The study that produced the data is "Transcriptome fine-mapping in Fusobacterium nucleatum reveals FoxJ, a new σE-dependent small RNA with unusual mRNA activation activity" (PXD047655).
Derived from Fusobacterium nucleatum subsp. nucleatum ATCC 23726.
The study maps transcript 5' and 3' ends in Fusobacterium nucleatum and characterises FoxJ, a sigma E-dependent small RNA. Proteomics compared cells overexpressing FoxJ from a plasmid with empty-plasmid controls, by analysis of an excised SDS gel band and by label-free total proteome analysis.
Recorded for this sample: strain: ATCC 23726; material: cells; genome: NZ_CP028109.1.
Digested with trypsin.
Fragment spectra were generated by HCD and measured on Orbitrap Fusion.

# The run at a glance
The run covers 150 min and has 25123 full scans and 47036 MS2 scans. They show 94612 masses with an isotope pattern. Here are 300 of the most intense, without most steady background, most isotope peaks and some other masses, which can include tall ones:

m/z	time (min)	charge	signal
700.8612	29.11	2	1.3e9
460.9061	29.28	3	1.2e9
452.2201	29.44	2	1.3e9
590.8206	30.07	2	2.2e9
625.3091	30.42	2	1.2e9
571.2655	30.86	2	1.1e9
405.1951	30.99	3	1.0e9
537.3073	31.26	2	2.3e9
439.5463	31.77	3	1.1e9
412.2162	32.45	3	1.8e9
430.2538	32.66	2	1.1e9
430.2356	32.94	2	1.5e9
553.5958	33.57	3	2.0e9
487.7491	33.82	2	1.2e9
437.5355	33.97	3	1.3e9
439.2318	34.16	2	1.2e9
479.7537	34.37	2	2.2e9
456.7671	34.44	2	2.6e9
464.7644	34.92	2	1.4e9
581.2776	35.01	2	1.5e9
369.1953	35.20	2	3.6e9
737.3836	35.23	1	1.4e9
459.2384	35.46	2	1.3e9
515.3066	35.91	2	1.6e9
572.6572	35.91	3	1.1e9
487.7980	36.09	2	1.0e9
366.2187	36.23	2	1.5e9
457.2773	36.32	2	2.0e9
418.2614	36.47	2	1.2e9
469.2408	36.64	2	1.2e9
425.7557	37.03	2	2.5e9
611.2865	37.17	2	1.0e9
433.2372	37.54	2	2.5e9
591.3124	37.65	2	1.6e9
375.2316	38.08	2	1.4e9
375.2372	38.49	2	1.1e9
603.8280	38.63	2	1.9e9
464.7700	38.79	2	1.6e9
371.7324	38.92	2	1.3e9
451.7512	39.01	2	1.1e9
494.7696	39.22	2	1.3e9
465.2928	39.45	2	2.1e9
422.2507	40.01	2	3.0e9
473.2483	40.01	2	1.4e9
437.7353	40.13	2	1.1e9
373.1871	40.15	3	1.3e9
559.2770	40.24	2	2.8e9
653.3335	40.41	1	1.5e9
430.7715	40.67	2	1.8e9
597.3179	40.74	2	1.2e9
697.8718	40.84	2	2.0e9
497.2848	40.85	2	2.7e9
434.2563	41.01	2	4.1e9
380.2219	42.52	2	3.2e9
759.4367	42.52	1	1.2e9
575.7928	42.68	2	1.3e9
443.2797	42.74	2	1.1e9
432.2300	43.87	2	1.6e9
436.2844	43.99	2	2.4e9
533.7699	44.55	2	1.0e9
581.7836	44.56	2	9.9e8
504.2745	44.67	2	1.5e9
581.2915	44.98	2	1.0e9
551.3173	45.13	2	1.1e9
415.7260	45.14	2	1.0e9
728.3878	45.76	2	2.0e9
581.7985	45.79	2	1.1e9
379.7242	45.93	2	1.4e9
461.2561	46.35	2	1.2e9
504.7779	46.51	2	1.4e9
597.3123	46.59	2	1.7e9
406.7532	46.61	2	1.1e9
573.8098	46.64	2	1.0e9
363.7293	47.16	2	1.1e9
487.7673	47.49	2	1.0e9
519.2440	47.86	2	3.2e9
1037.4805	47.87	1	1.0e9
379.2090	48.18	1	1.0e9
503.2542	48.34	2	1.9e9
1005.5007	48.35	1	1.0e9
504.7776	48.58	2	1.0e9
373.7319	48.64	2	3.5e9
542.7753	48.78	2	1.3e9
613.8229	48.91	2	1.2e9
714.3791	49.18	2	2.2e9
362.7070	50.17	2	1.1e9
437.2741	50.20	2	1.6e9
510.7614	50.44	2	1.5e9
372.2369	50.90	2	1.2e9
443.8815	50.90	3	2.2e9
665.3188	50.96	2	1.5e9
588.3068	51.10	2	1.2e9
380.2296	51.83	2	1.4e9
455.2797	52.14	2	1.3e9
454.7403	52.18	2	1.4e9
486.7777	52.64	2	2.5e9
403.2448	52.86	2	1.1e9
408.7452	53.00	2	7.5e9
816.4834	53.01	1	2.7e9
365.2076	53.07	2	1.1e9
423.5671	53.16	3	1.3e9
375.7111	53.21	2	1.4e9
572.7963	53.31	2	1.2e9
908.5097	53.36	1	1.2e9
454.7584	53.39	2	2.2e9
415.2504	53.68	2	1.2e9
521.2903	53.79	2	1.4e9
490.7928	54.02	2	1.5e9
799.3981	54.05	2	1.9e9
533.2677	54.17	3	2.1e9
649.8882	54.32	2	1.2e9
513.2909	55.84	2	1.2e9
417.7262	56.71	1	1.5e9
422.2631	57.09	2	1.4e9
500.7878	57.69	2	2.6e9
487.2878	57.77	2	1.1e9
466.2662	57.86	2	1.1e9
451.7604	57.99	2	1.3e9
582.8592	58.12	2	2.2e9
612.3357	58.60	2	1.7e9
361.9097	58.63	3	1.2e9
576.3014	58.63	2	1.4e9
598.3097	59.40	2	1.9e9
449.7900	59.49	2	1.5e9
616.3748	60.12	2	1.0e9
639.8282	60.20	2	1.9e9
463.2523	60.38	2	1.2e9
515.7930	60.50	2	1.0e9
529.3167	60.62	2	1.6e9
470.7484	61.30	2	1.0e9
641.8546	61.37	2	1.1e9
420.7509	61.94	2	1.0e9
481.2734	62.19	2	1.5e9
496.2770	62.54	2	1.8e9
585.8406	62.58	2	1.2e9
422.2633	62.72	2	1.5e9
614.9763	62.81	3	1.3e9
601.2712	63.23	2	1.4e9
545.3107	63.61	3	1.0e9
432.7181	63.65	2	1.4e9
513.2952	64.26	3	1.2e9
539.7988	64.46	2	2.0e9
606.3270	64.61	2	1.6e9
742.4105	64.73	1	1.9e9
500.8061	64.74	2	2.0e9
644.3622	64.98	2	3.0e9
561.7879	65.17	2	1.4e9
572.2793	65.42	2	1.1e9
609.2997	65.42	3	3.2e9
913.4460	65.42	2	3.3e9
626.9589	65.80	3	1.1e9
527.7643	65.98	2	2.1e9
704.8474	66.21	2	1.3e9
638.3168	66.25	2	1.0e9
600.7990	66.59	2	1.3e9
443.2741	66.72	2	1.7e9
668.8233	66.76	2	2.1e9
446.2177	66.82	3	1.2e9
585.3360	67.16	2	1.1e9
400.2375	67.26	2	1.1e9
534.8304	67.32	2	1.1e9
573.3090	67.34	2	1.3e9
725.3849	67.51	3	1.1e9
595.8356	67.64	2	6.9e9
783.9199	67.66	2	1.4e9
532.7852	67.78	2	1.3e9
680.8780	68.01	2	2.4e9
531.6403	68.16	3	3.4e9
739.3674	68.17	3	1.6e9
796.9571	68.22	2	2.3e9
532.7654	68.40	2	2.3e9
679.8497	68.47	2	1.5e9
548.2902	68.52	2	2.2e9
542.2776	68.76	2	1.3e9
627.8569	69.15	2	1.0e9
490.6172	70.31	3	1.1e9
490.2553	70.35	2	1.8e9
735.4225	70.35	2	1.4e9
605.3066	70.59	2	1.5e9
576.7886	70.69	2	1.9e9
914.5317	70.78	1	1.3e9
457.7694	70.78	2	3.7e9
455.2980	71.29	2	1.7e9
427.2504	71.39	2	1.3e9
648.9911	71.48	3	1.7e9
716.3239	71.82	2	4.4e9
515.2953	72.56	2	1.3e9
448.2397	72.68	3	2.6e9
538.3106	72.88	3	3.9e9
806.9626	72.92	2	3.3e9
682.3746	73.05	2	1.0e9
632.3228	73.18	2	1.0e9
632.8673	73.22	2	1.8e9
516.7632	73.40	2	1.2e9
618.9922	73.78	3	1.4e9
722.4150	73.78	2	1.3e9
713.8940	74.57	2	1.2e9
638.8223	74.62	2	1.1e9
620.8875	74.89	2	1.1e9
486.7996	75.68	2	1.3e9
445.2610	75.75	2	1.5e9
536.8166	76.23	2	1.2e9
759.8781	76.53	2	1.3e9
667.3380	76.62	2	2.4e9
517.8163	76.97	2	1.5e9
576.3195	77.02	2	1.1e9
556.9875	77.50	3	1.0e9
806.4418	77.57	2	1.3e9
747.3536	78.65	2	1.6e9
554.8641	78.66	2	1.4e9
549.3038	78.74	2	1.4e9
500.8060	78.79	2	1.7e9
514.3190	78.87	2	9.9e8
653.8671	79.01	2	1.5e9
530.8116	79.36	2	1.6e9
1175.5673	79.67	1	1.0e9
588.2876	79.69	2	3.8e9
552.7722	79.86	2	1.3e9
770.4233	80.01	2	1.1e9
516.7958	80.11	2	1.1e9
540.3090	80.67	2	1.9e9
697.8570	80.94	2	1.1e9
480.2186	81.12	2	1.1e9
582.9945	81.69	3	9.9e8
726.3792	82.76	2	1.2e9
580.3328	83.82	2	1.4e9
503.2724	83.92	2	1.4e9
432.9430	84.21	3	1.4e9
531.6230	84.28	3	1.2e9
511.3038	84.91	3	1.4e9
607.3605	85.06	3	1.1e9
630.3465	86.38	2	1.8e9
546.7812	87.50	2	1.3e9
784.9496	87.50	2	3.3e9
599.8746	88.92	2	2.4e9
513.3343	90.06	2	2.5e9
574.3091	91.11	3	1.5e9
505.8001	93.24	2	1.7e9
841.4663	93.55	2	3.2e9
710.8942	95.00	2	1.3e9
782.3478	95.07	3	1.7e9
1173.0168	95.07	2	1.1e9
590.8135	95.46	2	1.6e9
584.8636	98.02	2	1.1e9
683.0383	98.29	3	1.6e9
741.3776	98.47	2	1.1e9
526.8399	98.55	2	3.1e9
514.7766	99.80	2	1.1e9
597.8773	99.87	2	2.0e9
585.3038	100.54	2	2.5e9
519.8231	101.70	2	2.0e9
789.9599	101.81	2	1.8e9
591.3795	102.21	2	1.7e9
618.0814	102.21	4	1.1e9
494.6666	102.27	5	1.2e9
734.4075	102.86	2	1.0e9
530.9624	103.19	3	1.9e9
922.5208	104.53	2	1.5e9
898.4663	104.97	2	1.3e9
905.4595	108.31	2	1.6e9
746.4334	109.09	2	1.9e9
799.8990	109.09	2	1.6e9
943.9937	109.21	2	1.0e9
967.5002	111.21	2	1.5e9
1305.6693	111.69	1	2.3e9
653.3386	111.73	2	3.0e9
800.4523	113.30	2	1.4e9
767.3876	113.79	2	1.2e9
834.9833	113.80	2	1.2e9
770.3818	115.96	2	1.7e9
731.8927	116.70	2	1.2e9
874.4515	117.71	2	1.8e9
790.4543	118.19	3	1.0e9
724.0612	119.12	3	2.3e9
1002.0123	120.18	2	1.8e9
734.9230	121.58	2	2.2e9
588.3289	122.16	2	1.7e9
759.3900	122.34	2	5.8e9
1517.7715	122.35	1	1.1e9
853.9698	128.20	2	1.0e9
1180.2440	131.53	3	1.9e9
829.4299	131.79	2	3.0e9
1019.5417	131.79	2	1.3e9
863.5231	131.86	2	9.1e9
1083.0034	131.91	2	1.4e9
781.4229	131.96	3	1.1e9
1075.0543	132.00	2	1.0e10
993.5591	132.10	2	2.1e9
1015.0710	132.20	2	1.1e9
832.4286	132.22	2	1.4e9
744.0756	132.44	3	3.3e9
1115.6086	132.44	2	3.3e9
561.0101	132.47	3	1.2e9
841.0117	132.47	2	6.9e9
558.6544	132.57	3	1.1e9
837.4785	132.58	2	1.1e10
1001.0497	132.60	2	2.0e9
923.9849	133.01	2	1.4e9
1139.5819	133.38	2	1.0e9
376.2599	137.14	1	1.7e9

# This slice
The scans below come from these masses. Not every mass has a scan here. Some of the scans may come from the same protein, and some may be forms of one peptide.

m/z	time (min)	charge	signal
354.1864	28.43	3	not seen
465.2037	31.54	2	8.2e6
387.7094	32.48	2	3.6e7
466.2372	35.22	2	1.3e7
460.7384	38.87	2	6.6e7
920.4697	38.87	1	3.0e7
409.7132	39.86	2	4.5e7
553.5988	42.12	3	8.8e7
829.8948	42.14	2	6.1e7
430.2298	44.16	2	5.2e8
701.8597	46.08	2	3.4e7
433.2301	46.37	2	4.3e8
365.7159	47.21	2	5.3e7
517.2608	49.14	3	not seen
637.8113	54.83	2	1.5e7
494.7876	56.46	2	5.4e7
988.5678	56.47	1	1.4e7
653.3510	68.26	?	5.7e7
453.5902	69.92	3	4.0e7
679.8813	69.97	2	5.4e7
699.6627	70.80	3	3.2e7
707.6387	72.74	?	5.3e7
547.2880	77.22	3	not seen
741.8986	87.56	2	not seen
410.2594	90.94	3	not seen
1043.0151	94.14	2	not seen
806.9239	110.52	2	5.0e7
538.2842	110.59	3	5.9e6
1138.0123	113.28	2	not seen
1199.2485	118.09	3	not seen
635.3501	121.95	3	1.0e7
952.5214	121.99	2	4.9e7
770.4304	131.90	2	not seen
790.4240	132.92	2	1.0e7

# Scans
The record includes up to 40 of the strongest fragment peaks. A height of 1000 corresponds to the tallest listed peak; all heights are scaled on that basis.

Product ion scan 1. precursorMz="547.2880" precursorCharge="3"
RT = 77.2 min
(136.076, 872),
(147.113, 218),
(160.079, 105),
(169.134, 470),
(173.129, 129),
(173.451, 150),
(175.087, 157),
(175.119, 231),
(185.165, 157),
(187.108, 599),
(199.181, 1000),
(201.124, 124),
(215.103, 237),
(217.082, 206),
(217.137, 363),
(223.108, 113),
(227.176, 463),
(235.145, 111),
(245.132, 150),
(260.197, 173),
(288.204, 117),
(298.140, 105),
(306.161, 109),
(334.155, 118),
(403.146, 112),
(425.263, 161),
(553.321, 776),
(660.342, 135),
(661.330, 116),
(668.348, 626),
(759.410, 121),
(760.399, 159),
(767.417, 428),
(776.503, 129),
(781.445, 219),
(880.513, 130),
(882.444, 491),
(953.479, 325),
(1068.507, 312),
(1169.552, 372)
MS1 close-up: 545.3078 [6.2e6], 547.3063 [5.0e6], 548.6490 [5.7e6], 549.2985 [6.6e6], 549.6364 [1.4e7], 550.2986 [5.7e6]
Likeliest peptide: IILMTDADVDGAHIR (high, 99%)
Protein: DNA gyrase subunit B (gyrB, D5RE78)
Assigned peaks:
a2 199.181
y5 553.321
y6 668.348
int DV-28 187.108
y8 882.444
b2 227.176
y7 767.417
y11 1169.552
int LM-28 217.137
y9 953.479
y10 1068.507
int DV 215.103
y1 175.119
int TD 217.082
y3 425.263
int LM 245.132
y2 288.204
int TDAD 403.146

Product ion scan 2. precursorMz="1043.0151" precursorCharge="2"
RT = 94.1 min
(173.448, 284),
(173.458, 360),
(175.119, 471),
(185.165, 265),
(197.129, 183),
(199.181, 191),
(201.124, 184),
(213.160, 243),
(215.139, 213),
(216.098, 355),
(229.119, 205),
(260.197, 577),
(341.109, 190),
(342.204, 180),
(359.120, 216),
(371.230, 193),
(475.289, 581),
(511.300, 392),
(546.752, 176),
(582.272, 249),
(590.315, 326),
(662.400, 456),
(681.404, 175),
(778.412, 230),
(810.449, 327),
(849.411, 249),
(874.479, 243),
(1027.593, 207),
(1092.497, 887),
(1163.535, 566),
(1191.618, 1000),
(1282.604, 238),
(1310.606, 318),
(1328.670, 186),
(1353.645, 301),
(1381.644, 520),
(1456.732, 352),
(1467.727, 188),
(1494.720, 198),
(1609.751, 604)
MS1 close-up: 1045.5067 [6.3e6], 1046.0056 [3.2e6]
Likeliest peptide: no reliable match
Some peaks fit a peptide that may have been co-isolated: YGITREEQDAFALDSQLK (2+), giving y2 260.197, y4 475.289, y5 590.315, b7 849.411, b9 1092.497, b10 1163.535, b11 1310.606, b12 1381.644, b13 1494.720, b14 1609.751

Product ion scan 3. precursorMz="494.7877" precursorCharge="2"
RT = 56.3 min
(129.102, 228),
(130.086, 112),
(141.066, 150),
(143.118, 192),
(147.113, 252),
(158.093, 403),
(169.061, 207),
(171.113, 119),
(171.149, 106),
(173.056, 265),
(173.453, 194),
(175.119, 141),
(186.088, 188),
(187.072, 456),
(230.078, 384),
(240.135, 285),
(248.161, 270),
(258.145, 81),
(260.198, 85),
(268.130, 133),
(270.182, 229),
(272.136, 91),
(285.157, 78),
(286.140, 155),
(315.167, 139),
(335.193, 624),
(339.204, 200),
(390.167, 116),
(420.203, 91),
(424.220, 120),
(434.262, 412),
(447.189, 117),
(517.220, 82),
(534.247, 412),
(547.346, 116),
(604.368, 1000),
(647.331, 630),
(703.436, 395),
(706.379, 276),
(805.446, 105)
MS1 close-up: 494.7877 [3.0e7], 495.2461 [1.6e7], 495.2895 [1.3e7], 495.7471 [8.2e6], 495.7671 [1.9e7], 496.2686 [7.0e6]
Likeliest peptide: EGVVGIVSTK (high, 99%)
Protein: DNA gyrase subunit B (gyrB, D5RE78)
Assigned peaks:
y6 604.368
y3 335.193
b2 187.072
y4 434.262
y7 703.436
y2 248.161
y1 147.113
int VGI 270.182
y1-18 129.102
b2-18 169.061
int GI-28 143.118
b3 286.140
b3-18 268.130
b5-18 424.220
int GI 171.113
y5 547.346
y1-17 130.086
a3 258.145
Further peaks fit a co-eluting peptide: DGGIINMNR (2+), giving b2 173.056, y1 175.119, b3 230.078, y3 420.203, y4 534.247, y5 647.331

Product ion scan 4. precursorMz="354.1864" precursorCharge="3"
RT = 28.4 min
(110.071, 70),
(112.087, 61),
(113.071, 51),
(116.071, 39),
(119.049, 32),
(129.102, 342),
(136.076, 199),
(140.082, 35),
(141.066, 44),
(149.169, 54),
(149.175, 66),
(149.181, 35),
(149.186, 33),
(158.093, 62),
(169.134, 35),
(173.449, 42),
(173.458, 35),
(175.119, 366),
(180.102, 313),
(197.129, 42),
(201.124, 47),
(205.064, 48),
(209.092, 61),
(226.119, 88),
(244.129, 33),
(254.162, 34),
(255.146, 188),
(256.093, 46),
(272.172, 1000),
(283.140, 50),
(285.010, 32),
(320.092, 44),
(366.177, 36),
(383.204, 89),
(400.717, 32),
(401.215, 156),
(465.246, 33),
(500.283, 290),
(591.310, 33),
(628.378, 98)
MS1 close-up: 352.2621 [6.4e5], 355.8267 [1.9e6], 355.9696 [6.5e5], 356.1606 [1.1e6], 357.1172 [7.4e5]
Likeliest peptide: LM(+15.99)GDKVEPR (high, 99%)
Protein: DNA gyrase subunit B (gyrB, D5RE78)
Assigned peaks:
y2 272.172
y1 175.119
y4 500.283
y2-17 255.146
y3 401.215
y5 628.378
y3-18 383.204
y1-17 158.093
immonium R-17 112.087
int M(+15.99)G 205.064
int M(+15.99)GD 320.092
b2-64 197.129
y2-18 254.162
int DK 244.129
y7(2+) 400.717

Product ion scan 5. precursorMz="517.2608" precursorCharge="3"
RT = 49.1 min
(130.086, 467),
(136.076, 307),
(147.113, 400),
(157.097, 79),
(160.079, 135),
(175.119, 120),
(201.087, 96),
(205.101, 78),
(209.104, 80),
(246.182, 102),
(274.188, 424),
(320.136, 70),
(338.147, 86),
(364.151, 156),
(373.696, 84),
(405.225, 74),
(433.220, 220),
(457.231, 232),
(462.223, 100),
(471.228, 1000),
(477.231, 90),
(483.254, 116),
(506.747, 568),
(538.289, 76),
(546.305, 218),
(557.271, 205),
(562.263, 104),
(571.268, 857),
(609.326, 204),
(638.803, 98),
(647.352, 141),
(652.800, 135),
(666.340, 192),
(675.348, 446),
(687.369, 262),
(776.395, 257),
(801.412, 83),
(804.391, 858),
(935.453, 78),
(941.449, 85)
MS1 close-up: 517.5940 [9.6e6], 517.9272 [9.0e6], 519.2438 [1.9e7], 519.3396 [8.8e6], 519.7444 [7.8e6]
Likeliest peptide: REFIEEHAEYVK (high, 99%)
Protein: DNA gyrase subunit B (gyrB, D5RE78)
Assigned peaks:
b7(2+) 471.228
b6 804.391
b9(2+) 571.268
b8(2+) 506.747
y1-17 130.086
b5 675.348
y1 147.113
immonium Y 136.076
a6 776.395
b3 433.220
b4 546.305
y5 609.326
int AEY 364.151
a5 647.352
b10(2+) 652.800
b9-18(2+) 562.263
y2 246.182
b7-18(2+) 462.223
int AE 201.087
int EHA 338.147
b7 941.449
y6(2+) 373.696
int HA 209.104
y4 538.289
a3 405.225
int EHA-18 320.136

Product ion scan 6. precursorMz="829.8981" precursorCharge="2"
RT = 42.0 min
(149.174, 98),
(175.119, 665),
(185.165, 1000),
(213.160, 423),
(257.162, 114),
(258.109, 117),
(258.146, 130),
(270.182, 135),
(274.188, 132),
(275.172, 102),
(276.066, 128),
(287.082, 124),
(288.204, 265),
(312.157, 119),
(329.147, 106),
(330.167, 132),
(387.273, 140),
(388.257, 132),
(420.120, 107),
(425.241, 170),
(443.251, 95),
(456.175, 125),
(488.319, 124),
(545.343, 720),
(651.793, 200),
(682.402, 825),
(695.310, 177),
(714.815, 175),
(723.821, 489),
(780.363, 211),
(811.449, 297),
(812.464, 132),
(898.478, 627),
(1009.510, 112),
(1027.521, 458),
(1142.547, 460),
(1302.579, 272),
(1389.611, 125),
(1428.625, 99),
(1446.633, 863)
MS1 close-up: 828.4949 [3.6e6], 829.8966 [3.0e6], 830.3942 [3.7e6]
Likeliest peptide: VIGSC(+57.02)DESEHGTIVR (high, 99%)
Protein: DNA gyrase subunit B (gyrB, D5RE78)
Assigned peaks:
a2 185.165
y13 1446.633
y6 682.402
y5 545.343
y1 175.119
y8 898.478
y13(2+) 723.821
y10 1142.547
y9 1027.521
b2 213.160
y7 811.449
y11 1302.579
y14(2+) 780.363
y11(2+) 651.793
y12(2+) 695.310
y13-18(2+) 714.815
y3 387.273
b3 270.182
y2 274.188
int IGS 258.146
int C(+57.02)D 276.066
y12 1389.611
y4 488.319
y2-17 257.162
y9-18 1009.510
int GSC(+57.02)D 420.120
y13-18 1428.625

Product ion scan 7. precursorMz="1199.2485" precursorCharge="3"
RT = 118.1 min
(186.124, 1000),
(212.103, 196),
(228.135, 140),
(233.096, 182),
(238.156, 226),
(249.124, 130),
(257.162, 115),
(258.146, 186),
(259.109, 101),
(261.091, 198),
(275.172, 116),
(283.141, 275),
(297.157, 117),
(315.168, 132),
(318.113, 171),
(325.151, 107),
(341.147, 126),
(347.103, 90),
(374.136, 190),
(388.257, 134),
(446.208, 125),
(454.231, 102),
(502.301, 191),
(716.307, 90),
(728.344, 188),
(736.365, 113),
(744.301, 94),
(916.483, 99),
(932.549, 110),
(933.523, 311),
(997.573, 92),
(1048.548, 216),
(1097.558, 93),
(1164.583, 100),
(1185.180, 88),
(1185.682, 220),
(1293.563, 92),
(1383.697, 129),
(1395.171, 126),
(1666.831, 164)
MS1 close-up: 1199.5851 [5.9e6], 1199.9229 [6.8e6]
Likeliest peptide: no reliable match

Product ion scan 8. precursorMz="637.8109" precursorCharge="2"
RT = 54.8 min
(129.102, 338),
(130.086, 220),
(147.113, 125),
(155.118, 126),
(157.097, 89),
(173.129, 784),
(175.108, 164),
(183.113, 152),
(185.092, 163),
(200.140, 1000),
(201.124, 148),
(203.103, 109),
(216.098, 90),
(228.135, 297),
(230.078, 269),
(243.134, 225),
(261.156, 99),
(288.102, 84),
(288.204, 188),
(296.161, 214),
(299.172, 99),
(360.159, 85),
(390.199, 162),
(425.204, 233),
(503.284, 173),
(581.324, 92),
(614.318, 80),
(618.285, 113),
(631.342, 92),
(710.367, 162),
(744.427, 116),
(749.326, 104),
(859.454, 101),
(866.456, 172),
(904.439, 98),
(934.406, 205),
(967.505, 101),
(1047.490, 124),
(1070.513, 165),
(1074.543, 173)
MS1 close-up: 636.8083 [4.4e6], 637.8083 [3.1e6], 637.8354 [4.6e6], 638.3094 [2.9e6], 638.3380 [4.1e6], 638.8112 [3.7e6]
Likeliest peptide: NILGQMNQDNK (high, 99%)
Protein: DNA gyrase subunit B (gyrB, D5RE78)
Assigned peaks:
a2 200.140
y1-18 129.102
b2 228.135
y1-17 130.086
y8 934.406
y1 147.113
y9 1047.490
y5 618.285
y6 749.326
int LGQ 299.172
y2 261.156
Further peaks fit a co-eluting peptide: TVNTDIQLGGEK (2+), giving b2 201.124, y4 390.199, y5 503.284, y6 631.342, y7 744.427, y8 859.454, y10 1074.543

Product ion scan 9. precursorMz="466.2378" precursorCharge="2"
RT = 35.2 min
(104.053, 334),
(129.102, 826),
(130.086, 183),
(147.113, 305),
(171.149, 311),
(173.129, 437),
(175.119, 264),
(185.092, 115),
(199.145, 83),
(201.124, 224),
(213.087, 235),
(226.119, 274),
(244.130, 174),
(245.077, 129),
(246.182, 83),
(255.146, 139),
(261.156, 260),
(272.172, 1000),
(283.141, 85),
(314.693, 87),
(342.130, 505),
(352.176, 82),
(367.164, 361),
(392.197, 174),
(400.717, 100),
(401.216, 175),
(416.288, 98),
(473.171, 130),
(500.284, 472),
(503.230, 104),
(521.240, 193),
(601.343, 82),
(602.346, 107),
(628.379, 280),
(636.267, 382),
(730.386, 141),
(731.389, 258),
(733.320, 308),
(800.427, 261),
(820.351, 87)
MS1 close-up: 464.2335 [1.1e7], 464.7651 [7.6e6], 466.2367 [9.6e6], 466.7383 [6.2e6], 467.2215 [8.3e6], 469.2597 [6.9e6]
Relative to scan 4, this peptide measures about 129.08 Da lighter. The peaks in common include that scan's y1, y2, y3, y4, y5 and y7(2+).
Likeliest peptide: MGDKVEPR (high, 99%)
Protein: DNA gyrase subunit B (gyrB, D5RE78)
Assigned peaks:
y2 272.172
y4 500.284
immonium M 104.053
y5 628.379
y1 175.119
y7 800.427
y3 401.216
y2-17 255.146
y7(2+) 400.717
y5(2+) 314.693

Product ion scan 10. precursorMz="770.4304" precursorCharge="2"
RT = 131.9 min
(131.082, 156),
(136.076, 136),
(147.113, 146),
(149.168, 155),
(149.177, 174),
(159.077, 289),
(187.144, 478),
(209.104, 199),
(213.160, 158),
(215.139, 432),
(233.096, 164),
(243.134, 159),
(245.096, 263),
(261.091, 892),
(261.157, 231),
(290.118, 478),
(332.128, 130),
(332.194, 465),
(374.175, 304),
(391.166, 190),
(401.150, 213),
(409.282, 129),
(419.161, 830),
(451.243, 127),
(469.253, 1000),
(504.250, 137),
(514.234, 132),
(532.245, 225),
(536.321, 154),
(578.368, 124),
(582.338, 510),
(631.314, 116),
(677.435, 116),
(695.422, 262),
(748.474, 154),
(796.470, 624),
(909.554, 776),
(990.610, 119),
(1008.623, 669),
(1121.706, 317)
Likeliest peptide: SAMEIVLTILHAGGK (high, 99%)
Protein: DNA gyrase subunit B (gyrB, D5RE78)
Assigned peaks:
y5 469.253
int ME 261.091
b4 419.161
y9 909.554
y10 1008.623
y8 796.470
y6 582.338
int LT-28 187.144
b3 290.118
y4 332.194
int LT 215.139
y11 1121.706
int MEI 374.175
b2 159.077
y7 695.422
y3 261.157
b5 532.245
b4-18 401.150
int HA 209.104
a4 391.166
int ME-28 233.096
int EI 243.134
int IV 213.160
a2 131.082
y1 147.113
a5 504.250
b5-18 514.234
int AME 332.128
y10-18 990.610
b6 631.314

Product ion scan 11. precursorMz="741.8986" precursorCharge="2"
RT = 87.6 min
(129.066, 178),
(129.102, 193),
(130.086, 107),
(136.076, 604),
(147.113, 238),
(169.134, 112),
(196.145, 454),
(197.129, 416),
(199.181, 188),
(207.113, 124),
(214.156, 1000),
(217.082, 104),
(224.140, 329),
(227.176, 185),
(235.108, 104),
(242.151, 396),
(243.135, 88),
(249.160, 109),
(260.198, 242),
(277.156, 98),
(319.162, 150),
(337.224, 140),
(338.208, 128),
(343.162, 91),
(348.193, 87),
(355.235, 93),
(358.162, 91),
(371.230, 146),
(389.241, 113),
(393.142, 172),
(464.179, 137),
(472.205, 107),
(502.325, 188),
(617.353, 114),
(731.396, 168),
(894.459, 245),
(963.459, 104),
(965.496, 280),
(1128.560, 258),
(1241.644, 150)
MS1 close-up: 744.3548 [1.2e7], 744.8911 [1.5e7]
Likeliest peptide: QIIYAYNDLELK (high, 99%)
Protein: DNA gyrase subunit B (gyrB, D5RE78)
Assigned peaks:
a2 214.156
immonium Y 136.076
b2 242.151
b2-18 224.140
y8 965.496
y9 1128.560
y7 894.459
y2 260.198
y1 147.113
y1-18 129.102
int II-28 199.181
y4 502.325
int II 227.176
int YND 393.142
y6 731.396
y10 1241.644
y3-18 371.230
b3-18 337.224
int AYND 464.179
b3-17 338.208
int YA-28 207.113
y5 617.353
y3 389.241
int IY-28 249.160
int NDLE 472.205
y1-17 130.086
b8-18 963.459
int YA 235.108
int IY 277.156
b3 355.235
int DLE 358.162
int NDL 343.162
int LE 243.135
int IYA 348.193

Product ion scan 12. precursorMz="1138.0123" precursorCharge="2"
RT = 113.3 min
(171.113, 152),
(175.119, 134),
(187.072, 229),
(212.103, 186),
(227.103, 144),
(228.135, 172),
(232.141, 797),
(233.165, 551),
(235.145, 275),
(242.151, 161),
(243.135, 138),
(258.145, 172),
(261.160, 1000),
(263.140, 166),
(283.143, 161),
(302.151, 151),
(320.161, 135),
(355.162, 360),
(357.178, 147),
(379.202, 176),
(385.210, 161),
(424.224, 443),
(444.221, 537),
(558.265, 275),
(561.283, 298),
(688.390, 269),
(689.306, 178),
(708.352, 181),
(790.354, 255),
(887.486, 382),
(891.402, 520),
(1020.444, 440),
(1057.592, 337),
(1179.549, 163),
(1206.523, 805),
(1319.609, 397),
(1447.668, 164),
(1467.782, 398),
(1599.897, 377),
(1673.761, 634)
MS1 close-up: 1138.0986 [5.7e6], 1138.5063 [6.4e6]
Likeliest peptide: GLGEMNPEQLWETTMNPDGR (high, 99%)
Protein: DNA gyrase subunit B (gyrB, D5RE78)
Assigned peaks:
y10 1206.523
y2 232.141
y14 1673.761
y4 444.221
y8 891.402
y9 1020.444
y11 1319.609
int PEQ 355.162
y5 558.265
y7 790.354
int GE 187.072
int NP 212.103
y6 689.306
b3 228.135
y12 1447.668
int QL 242.151
b2 171.113
b4 357.178
int PE 227.103
y1 175.119
Further peaks fit a co-eluting peptide: LFYVGIDPNAQGIAQGELIEK (2+), giving b2 261.160, b3 424.224, y6 688.390, y8 887.486, y10 1057.592, y14 1467.782

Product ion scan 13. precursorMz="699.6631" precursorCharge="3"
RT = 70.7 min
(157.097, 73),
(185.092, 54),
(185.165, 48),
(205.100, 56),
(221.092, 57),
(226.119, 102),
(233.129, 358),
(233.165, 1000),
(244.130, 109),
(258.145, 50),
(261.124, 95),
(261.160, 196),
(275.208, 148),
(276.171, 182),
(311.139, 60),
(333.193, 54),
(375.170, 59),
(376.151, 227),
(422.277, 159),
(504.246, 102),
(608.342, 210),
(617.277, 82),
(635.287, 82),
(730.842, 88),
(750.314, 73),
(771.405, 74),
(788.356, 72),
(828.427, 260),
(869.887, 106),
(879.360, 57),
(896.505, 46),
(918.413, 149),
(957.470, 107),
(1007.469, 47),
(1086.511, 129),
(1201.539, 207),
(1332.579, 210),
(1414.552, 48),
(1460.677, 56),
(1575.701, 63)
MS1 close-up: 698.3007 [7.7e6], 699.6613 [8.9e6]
Likeliest peptide: unidentified
Some peaks fit a peptide that may have been co-isolated: FIPYDKMDEEGYGEFKK (3+), giving b2 261.160, y2 275.208, y3 422.277, y5 608.342, y6 771.405, y7 828.427, y8 957.470, y9 1086.511, y10 1201.539, y11 1332.579, y12 1460.677, y13 1575.701

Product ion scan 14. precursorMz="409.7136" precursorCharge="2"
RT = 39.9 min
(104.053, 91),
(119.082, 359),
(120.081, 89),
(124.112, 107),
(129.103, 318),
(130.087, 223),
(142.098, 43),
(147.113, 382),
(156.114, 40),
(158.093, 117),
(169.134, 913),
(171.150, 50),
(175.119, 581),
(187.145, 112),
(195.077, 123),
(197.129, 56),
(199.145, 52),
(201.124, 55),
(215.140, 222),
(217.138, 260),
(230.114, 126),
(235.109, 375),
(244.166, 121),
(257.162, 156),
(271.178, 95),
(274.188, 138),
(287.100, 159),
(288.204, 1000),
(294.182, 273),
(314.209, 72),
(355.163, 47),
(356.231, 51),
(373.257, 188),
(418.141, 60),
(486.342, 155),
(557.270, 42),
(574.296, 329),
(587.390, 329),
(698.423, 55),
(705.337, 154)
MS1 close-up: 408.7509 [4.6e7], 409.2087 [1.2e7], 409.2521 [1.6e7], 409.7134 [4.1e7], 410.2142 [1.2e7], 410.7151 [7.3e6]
Likeliest peptide: LMGNDIR (high, 98%)
Protein: DNA gyrase subunit B (gyrB, D5RE78)
Assigned peaks:
y2 288.204
y1 175.119
y5 574.296
a2 217.138
int GND 287.100
y6 705.337
y1-17 158.093
y2-17 271.178
immonium M 104.053
int MGND 418.141
y5-17 557.270

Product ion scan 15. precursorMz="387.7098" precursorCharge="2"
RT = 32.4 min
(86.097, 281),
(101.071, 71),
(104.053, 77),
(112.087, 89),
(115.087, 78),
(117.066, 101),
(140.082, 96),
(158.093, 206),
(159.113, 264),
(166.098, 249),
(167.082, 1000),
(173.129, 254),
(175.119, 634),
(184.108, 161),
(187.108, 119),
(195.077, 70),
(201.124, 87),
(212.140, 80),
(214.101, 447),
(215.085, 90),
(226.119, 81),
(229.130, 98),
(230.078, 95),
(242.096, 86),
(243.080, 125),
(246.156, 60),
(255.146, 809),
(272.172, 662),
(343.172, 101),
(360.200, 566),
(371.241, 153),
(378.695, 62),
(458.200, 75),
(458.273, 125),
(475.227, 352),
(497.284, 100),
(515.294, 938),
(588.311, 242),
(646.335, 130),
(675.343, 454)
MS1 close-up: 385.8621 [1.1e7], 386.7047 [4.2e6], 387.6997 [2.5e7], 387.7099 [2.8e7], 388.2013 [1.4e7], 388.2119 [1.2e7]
Likeliest peptide: VSIDNAR (high, 99%)
Protein: DNA gyrase subunit B (gyrB, D5RE78)
Assigned peaks:
y1 175.119
y3 360.200
y6 675.343
y4 475.227
immonium L/I 86.097
a2 159.113
y5 588.311
y1-17 158.093
b2 187.108
y3-17 343.172
y2-17 229.130
immonium R-17 112.087
y4-17 458.200
y2 246.156
Further peaks fit a co-eluting peptide: QMGSVPR (2+), giving y2 272.172, y3 371.241, y4 458.273, y5 515.294, y6 646.335

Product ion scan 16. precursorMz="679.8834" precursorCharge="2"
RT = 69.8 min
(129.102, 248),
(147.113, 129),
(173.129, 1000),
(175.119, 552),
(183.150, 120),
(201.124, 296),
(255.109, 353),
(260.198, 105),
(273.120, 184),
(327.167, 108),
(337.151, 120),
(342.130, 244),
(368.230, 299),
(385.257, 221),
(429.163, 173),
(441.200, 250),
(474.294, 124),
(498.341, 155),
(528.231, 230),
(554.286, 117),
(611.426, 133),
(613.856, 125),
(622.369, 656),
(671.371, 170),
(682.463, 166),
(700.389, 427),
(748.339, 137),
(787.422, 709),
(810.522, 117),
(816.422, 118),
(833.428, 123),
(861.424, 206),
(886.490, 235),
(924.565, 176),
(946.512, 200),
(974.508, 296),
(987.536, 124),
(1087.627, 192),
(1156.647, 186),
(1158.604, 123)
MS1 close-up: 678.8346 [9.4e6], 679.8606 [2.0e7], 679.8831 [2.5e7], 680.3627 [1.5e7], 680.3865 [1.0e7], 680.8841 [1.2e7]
Likeliest peptide: DRYNQAILPLR (high, 99%)
Protein: DNA gyrase subunit B (gyrB, D5RE78)
Assigned peaks:
y10(2+) 622.369
y1 175.119
b2-17 255.109
y3-17 368.230
b8 974.508
y3 385.257
b7 861.424
a8 946.512
y9 1087.627
y8 924.565
precursor-17(2+) 671.371
y6 682.463
y4 498.341
b6 748.339
y5 611.426
y10-17(2+) 613.856
a7 833.428
y7 810.522
Further peaks fit a co-eluting peptide: SLGNTVSPEDVIK (2+), giving y1 147.113, b2 201.124, y2 260.198, y4 474.294, y6 700.389, y7 787.422, y8 886.490, y9 987.536, y11 1158.604

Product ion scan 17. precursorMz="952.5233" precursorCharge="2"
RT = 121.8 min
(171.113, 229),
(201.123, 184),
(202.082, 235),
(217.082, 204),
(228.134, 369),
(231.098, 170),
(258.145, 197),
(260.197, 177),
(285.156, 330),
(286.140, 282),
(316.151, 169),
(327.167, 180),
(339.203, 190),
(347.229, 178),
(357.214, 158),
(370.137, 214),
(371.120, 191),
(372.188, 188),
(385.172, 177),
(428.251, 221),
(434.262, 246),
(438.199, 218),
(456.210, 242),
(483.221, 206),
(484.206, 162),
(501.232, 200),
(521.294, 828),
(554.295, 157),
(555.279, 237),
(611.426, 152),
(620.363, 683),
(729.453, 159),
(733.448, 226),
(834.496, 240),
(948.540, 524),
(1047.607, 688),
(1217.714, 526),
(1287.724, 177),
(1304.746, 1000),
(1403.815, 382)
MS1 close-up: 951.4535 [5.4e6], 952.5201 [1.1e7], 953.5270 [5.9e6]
Likeliest peptide: LGNSEVSGIVNTIVSSSLK (high, 99%)
Protein: DNA gyrase subunit B (gyrB, D5RE78)
Assigned peaks:
y13 1304.746
y5 521.294
y10 1047.607
y6 620.363
y12 1217.714
y9 948.540
y14 1403.815
b3 285.156
y4 434.262
y8 834.496
int NS 202.082
b2 171.113
y7 733.448
int IVNT 428.251
b5-18 483.221
int SE 217.082
b5 501.232
int SGI 258.145
b4 372.188
int SL 201.123
y3 347.229
y13-17 1287.724
y2 260.197
int SEV 316.151
b5-17 484.206
int VSGI 357.214

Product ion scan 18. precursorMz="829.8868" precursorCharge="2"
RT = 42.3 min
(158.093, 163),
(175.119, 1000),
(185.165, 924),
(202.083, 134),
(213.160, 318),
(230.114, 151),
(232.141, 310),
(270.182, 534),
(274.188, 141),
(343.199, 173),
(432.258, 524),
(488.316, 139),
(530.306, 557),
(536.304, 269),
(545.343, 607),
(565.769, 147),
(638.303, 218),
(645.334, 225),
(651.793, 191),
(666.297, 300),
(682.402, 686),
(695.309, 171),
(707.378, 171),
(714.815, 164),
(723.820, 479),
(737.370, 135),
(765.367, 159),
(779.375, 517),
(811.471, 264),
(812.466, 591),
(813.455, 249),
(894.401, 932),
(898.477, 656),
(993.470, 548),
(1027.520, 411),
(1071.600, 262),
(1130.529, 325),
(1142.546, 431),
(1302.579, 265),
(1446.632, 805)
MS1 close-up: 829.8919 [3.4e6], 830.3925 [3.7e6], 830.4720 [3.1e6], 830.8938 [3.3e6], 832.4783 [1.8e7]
Same precursor as scan 6 and at about the same time. Recurring here: that scan's y8, y9, y10, y11, y11(2+), y12(2+), y13 and y13(2+).
Likeliest peptide: VIGSC(+57.02)DESEHGTIVR (fairly high, 90%)
Protein: DNA gyrase subunit B (gyrB, D5RE78)
Assigned peaks:
y1 175.119
a2 185.165
y13 1446.632
y6 682.402
y8 898.477
y5 545.343
b3 270.182
y13(2+) 723.820
y10 1142.546
y9 1027.520
b2 213.160
y11 1302.579
y11(2+) 651.793
y12(2+) 695.309
y13-18(2+) 714.815
y1-17 158.093
y2 274.188
y4 488.316

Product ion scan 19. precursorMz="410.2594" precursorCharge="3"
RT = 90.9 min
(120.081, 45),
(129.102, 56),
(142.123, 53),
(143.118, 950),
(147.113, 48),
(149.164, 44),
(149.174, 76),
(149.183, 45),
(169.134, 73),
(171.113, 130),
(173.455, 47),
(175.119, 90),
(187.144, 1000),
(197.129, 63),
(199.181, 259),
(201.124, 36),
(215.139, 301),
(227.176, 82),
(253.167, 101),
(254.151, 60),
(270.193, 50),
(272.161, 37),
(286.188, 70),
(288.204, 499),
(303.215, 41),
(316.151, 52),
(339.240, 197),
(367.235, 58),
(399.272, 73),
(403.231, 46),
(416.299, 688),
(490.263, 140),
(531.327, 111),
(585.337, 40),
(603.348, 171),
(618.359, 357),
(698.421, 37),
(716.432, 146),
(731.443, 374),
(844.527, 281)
Likeliest peptide: GLTIILSDLRK (high, 99%)
Protein: DNA gyrase subunit B (gyrB, D5RE78)
Assigned peaks:
int LT-28 187.144
a2 143.118
y3 416.299
y6 731.443
y5 618.359
int LT 215.139
y7 844.527
int II-28 199.181
b2 171.113
y4 531.327
int II 227.176
y3-17 399.272
y2-17 286.188
int LT-18 197.129
b3-18 254.151
b4-18 367.235
y1-18 129.102
int LSD 316.151
int LR 270.193
y1 147.113
y2 303.215
b3 272.161
int LS 201.124

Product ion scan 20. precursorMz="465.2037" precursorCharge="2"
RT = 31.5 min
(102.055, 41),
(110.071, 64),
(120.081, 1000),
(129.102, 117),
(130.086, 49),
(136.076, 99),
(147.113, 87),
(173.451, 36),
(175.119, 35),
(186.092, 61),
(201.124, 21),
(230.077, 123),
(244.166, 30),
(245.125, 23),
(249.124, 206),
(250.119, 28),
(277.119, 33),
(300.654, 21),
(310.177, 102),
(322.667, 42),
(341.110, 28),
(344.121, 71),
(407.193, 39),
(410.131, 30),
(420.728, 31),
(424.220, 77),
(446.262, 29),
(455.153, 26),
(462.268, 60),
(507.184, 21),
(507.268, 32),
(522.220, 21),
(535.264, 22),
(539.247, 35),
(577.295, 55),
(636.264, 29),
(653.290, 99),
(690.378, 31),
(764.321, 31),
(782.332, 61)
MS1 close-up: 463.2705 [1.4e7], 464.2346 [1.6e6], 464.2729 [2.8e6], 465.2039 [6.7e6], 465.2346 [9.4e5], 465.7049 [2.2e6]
Likeliest peptide: FENDNYK (high, 99%)
Protein: DNA gyrase subunit B (gyrB, D5RE78)
Assigned peaks:
immonium F 120.081
a2 249.124
int ND 230.077
y1-18 129.102
y2 310.177
y5 653.290
immonium Y 136.076
y1 147.113
y3 424.220
int NDN 344.121
y6 782.332
y1-17 130.086
immonium E 102.055
y3-17 407.193
y4 539.247
b2 277.119
y6-18 764.321
y5-17 636.264
y4-17 522.220
int NDNY 507.184

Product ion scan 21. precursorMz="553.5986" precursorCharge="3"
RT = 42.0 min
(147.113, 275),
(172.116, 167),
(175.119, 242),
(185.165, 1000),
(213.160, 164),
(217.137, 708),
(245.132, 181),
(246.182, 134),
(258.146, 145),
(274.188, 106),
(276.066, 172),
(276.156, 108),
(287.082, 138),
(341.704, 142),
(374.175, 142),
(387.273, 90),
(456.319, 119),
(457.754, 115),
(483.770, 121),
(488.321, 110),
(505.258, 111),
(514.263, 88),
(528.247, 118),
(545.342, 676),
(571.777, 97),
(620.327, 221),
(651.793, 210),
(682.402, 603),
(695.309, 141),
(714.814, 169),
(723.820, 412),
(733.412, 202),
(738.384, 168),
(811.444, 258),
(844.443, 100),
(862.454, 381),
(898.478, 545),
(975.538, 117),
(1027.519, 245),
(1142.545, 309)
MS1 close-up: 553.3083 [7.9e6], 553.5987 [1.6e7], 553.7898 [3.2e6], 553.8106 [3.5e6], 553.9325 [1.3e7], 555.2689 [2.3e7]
Same neutral mass as scan 6, in a different charge state and at about the same time. Recurring here: that scan's y6, y7, y8, y9, y10, y11(2+), y12(2+) and y13(2+).
Likeliest peptide: VIGSC(+57.02)DESEHGTIVR (high, 99%)
Protein: DNA gyrase subunit B (gyrB, D5RE78)
Assigned peaks:
a2 185.165
y5 545.342
y6 682.402
y8 898.478
y13(2+) 723.820
y10 1142.545
y7 811.444
y9 1027.519
y1 175.119
y11(2+) 651.793
int C(+57.02)D 276.066
y13-18(2+) 714.814
b2 213.160
int IGS 258.146
y6(2+) 341.704
y12(2+) 695.309
y9-18(2+) 505.258
y4 488.321
y2 274.188
y10(2+) 571.777
y3 387.273
y9(2+) 514.263

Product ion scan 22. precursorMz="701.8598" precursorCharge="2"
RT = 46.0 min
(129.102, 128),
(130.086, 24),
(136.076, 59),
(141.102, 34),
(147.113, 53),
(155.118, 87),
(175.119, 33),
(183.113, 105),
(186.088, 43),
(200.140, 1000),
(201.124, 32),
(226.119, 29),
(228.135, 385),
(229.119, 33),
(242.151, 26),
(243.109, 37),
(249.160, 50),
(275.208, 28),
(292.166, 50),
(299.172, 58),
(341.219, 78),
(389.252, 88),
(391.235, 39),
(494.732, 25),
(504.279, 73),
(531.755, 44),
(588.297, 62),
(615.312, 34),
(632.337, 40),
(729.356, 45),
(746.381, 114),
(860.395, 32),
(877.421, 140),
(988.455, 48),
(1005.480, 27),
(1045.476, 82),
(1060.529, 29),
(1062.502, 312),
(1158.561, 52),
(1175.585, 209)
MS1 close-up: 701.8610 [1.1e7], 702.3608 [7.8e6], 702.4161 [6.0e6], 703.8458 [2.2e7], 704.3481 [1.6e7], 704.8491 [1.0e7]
Against scan 8, this peptide measures about 128.10 Da heavier. The peaks in common include that scan's b2 and y1. Shifted by that mass: that scan's y2 to 389.252 (y3 here), y5 to 746.381 (y6 here), y6 to 877.421 (y7 here), y8 to 1062.502 (y9 here), y9 to 1175.585 (y10 here).
Likeliest peptide: NILGQMNQDNKK (high, 99%)
Protein: DNA gyrase subunit B (gyrB, D5RE78)
Assigned peaks:
a2 200.140
b2 228.135
y9 1062.502
y10 1175.585
y7 877.421
y1-18 129.102
y6 746.381
y3 389.252
y9-17 1045.476
b3 341.219
y4 504.279
y10(2+) 588.297
int LGQ 299.172
y1 147.113
y10-17 1158.561
y8-17 988.455
y6-17 729.356
y9(2+) 531.755
int GQ 186.088
y5 632.337
int NQ 243.109
y5-17 615.312
y7-17 860.395
y2 275.208
y8 1005.480
y8-17(2+) 494.732
y1-17 130.086

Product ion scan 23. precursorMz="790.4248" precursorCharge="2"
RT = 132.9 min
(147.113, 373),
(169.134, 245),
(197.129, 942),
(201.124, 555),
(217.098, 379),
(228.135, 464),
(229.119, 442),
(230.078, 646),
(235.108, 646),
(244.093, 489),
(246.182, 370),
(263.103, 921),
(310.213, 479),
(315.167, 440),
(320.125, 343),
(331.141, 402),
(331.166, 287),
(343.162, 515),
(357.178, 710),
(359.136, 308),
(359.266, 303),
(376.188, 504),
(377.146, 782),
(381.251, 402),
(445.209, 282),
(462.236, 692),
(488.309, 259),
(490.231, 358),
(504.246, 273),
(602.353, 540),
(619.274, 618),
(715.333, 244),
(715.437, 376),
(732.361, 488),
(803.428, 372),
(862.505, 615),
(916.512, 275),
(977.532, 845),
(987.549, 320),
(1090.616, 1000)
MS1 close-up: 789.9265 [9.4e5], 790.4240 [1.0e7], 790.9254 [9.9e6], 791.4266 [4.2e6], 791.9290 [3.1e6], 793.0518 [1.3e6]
Likeliest peptide: FDGGILDFLNEIVK (high, 99%)
Protein: DNA gyrase subunit B (gyrB, D5RE78)
Assigned peaks:
y9 1090.616
b2 263.103
y8 977.532
b4 377.146
int LNE 357.178
a5 462.236
int DGG 230.078
a2 235.108
y7 862.505
int LD-28 201.124
y5 602.353
int DGGI 343.162
int LDF 376.188
int NE 244.093
int LN 228.135
int LD 229.119
y6 715.437
y1 147.113
y2 246.182
b5 490.231
b3 320.125
b4-18 359.136
y3 359.266
int FLNE 504.246
y4 488.309

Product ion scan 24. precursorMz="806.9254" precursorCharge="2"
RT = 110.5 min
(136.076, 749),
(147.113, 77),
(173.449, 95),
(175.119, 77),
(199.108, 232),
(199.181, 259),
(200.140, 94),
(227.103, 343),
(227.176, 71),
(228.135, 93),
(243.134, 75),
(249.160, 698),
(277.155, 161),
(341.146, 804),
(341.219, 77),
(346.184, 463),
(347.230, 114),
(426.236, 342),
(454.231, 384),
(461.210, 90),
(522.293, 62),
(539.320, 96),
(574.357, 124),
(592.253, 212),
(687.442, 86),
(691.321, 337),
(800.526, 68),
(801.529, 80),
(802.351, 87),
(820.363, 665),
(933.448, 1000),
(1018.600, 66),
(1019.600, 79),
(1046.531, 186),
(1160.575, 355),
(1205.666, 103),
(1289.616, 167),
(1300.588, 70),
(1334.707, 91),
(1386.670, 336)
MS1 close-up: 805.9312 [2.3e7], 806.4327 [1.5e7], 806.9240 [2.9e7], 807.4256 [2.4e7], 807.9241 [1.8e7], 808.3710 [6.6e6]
Likeliest peptide: ILPENIIEVMDNGR (high, 99%)
Protein: DNA gyrase subunit B (gyrB, D5RE78)
Assigned peaks:
y8 933.448
int PEN 341.146
y7 820.363
y3 346.184
int LPEN 454.231
y10 1160.575
int PE 227.103
y6 691.321
y12 1386.670
a2 199.181
int PE-28 199.108
y5 592.253
y9 1046.531
y11 1289.616
int NI-28 200.140
int NI 228.135
y4 461.210
y7-18 802.351
y1 175.119
int NII 341.219
int IE 243.134
b2 227.176

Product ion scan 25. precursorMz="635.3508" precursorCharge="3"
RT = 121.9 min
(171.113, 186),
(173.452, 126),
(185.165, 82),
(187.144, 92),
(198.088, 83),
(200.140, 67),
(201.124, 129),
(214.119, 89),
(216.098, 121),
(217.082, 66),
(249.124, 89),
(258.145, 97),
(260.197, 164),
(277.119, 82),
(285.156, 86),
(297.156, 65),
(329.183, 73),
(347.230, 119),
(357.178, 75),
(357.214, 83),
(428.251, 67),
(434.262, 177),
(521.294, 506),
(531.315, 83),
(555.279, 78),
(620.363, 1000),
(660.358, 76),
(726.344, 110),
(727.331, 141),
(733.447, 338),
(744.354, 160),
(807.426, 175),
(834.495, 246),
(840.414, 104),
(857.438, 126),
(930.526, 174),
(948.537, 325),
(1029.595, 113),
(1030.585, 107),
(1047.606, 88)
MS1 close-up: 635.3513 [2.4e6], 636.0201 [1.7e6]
Same neutral mass as scan 17, at another charge and at about the same time. Recurring here: scan 17's y3, y4, y5, y6, y7, y8, y9 and y10.
Likeliest peptide: LGNSEVSGIVNTIVSSSLK (high, 99%)
Protein: DNA gyrase subunit B (gyrB, D5RE78)
Assigned peaks:
y6 620.363
y5 521.294
y7 733.447
y9 948.537
y8 834.495
b2 171.113
y4 434.262
y9-18 930.526
y2 260.197
b8 744.354
b8-17 727.331
int SL 201.124
b9 857.438
int NT 216.098
y3 347.230
y10-18 1029.595
b8-18 726.344
y10-17 1030.585
b9-17 840.414
int SGI 258.145
int VN 214.119
y10 1047.606
b3 285.156
int VSGI 357.214
int NT-18 198.088
int NTI 329.183
int IVNT 428.251
int SE 217.082

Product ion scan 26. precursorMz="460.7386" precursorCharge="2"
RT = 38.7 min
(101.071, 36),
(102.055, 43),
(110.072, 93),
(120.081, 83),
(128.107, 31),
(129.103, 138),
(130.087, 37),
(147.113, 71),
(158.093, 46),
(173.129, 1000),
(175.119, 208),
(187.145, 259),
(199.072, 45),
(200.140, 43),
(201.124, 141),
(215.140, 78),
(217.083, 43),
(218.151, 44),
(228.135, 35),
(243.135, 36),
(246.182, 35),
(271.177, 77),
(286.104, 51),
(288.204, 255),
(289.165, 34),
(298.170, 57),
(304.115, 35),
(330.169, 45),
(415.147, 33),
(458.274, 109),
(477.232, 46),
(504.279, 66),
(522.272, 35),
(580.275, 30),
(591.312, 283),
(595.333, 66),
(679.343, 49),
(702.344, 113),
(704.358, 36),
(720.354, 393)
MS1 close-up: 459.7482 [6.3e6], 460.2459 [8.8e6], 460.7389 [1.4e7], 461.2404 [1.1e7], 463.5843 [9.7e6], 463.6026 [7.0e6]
Likeliest peptide: SLESSEIR (high, 99%)
Protein: DNA gyrase subunit B (gyrB, D5RE78)
Assigned peaks:
a2 173.129
y6 720.354
y5 591.312
y2 288.204
y1 175.119
b2 201.124
y6-18 702.344
int LE-28 215.140
y2-17 271.177
y4 504.279
int ESS-18 286.104
y1-17 158.093
b3 330.169
int ES-18 199.072
immonium E 102.055
int ES 217.083
int LE 243.135
int ESS 304.115

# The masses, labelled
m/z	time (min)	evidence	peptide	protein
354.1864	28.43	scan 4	LM(+15.99)GDKVEPR	gyrB
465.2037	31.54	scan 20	FENDNYK	gyrB
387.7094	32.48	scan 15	VSIDNAR	gyrB
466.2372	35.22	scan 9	MGDKVEPR	gyrB
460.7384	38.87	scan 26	SLESSEIR	gyrB
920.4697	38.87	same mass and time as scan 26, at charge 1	SLESSEIR	gyrB
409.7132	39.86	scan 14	LMGNDIR	gyrB
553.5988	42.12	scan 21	VIGSC(+57.02)DESEHGTIVR	gyrB
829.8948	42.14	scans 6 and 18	VIGSC(+57.02)DESEHGTIVR	gyrB
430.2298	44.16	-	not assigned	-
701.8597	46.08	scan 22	NILGQMNQDNKK	gyrB
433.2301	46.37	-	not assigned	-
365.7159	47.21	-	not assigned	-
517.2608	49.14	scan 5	REFIEEHAEYVK	gyrB
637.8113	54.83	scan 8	NILGQMNQDNK	gyrB
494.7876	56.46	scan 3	EGVVGIVSTK	gyrB
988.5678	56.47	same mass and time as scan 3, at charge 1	EGVVGIVSTK	gyrB
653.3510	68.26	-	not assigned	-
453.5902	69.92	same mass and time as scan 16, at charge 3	DRYNQAILPLR	gyrB
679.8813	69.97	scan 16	DRYNQAILPLR	gyrB
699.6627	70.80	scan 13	not assigned	-
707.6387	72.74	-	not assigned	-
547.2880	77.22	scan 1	IILMTDADVDGAHIR	gyrB
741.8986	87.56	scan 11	QIIYAYNDLELK	gyrB
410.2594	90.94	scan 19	GLTIILSDLRK	gyrB
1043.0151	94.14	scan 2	not assigned	-
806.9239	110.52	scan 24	ILPENIIEVMDNGR	gyrB
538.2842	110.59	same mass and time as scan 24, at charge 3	ILPENIIEVMDNGR	gyrB
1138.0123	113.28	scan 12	GLGEMNPEQLWETTMNPDGR	gyrB
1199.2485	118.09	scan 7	not assigned	-
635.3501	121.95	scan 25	LGNSEVSGIVNTIVSSSLK	gyrB
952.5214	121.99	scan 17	LGNSEVSGIVNTIVSSSLK	gyrB
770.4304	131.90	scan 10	SAMEIVLTILHAGGK	gyrB
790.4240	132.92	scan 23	FDGGILDFLNEIVK	gyrB

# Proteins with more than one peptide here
- Scans 1, 3, 4, 5, 6, 8, 9, 10, 11, 12, 14, 15, 16, 17, 18, 19, 20, 21, 22, 23, 24, 25 and 26: 20 peptides of DNA gyrase subunit B (gyrB, D5RE78). These scans cover residues 64-77, 90-111, 157-171, 202-212, 222-235, 314-330, 344-362, 441-451, 465-472, 496-510, 545-568, 576-595, 600-606 and 615-635 of its 639 residues.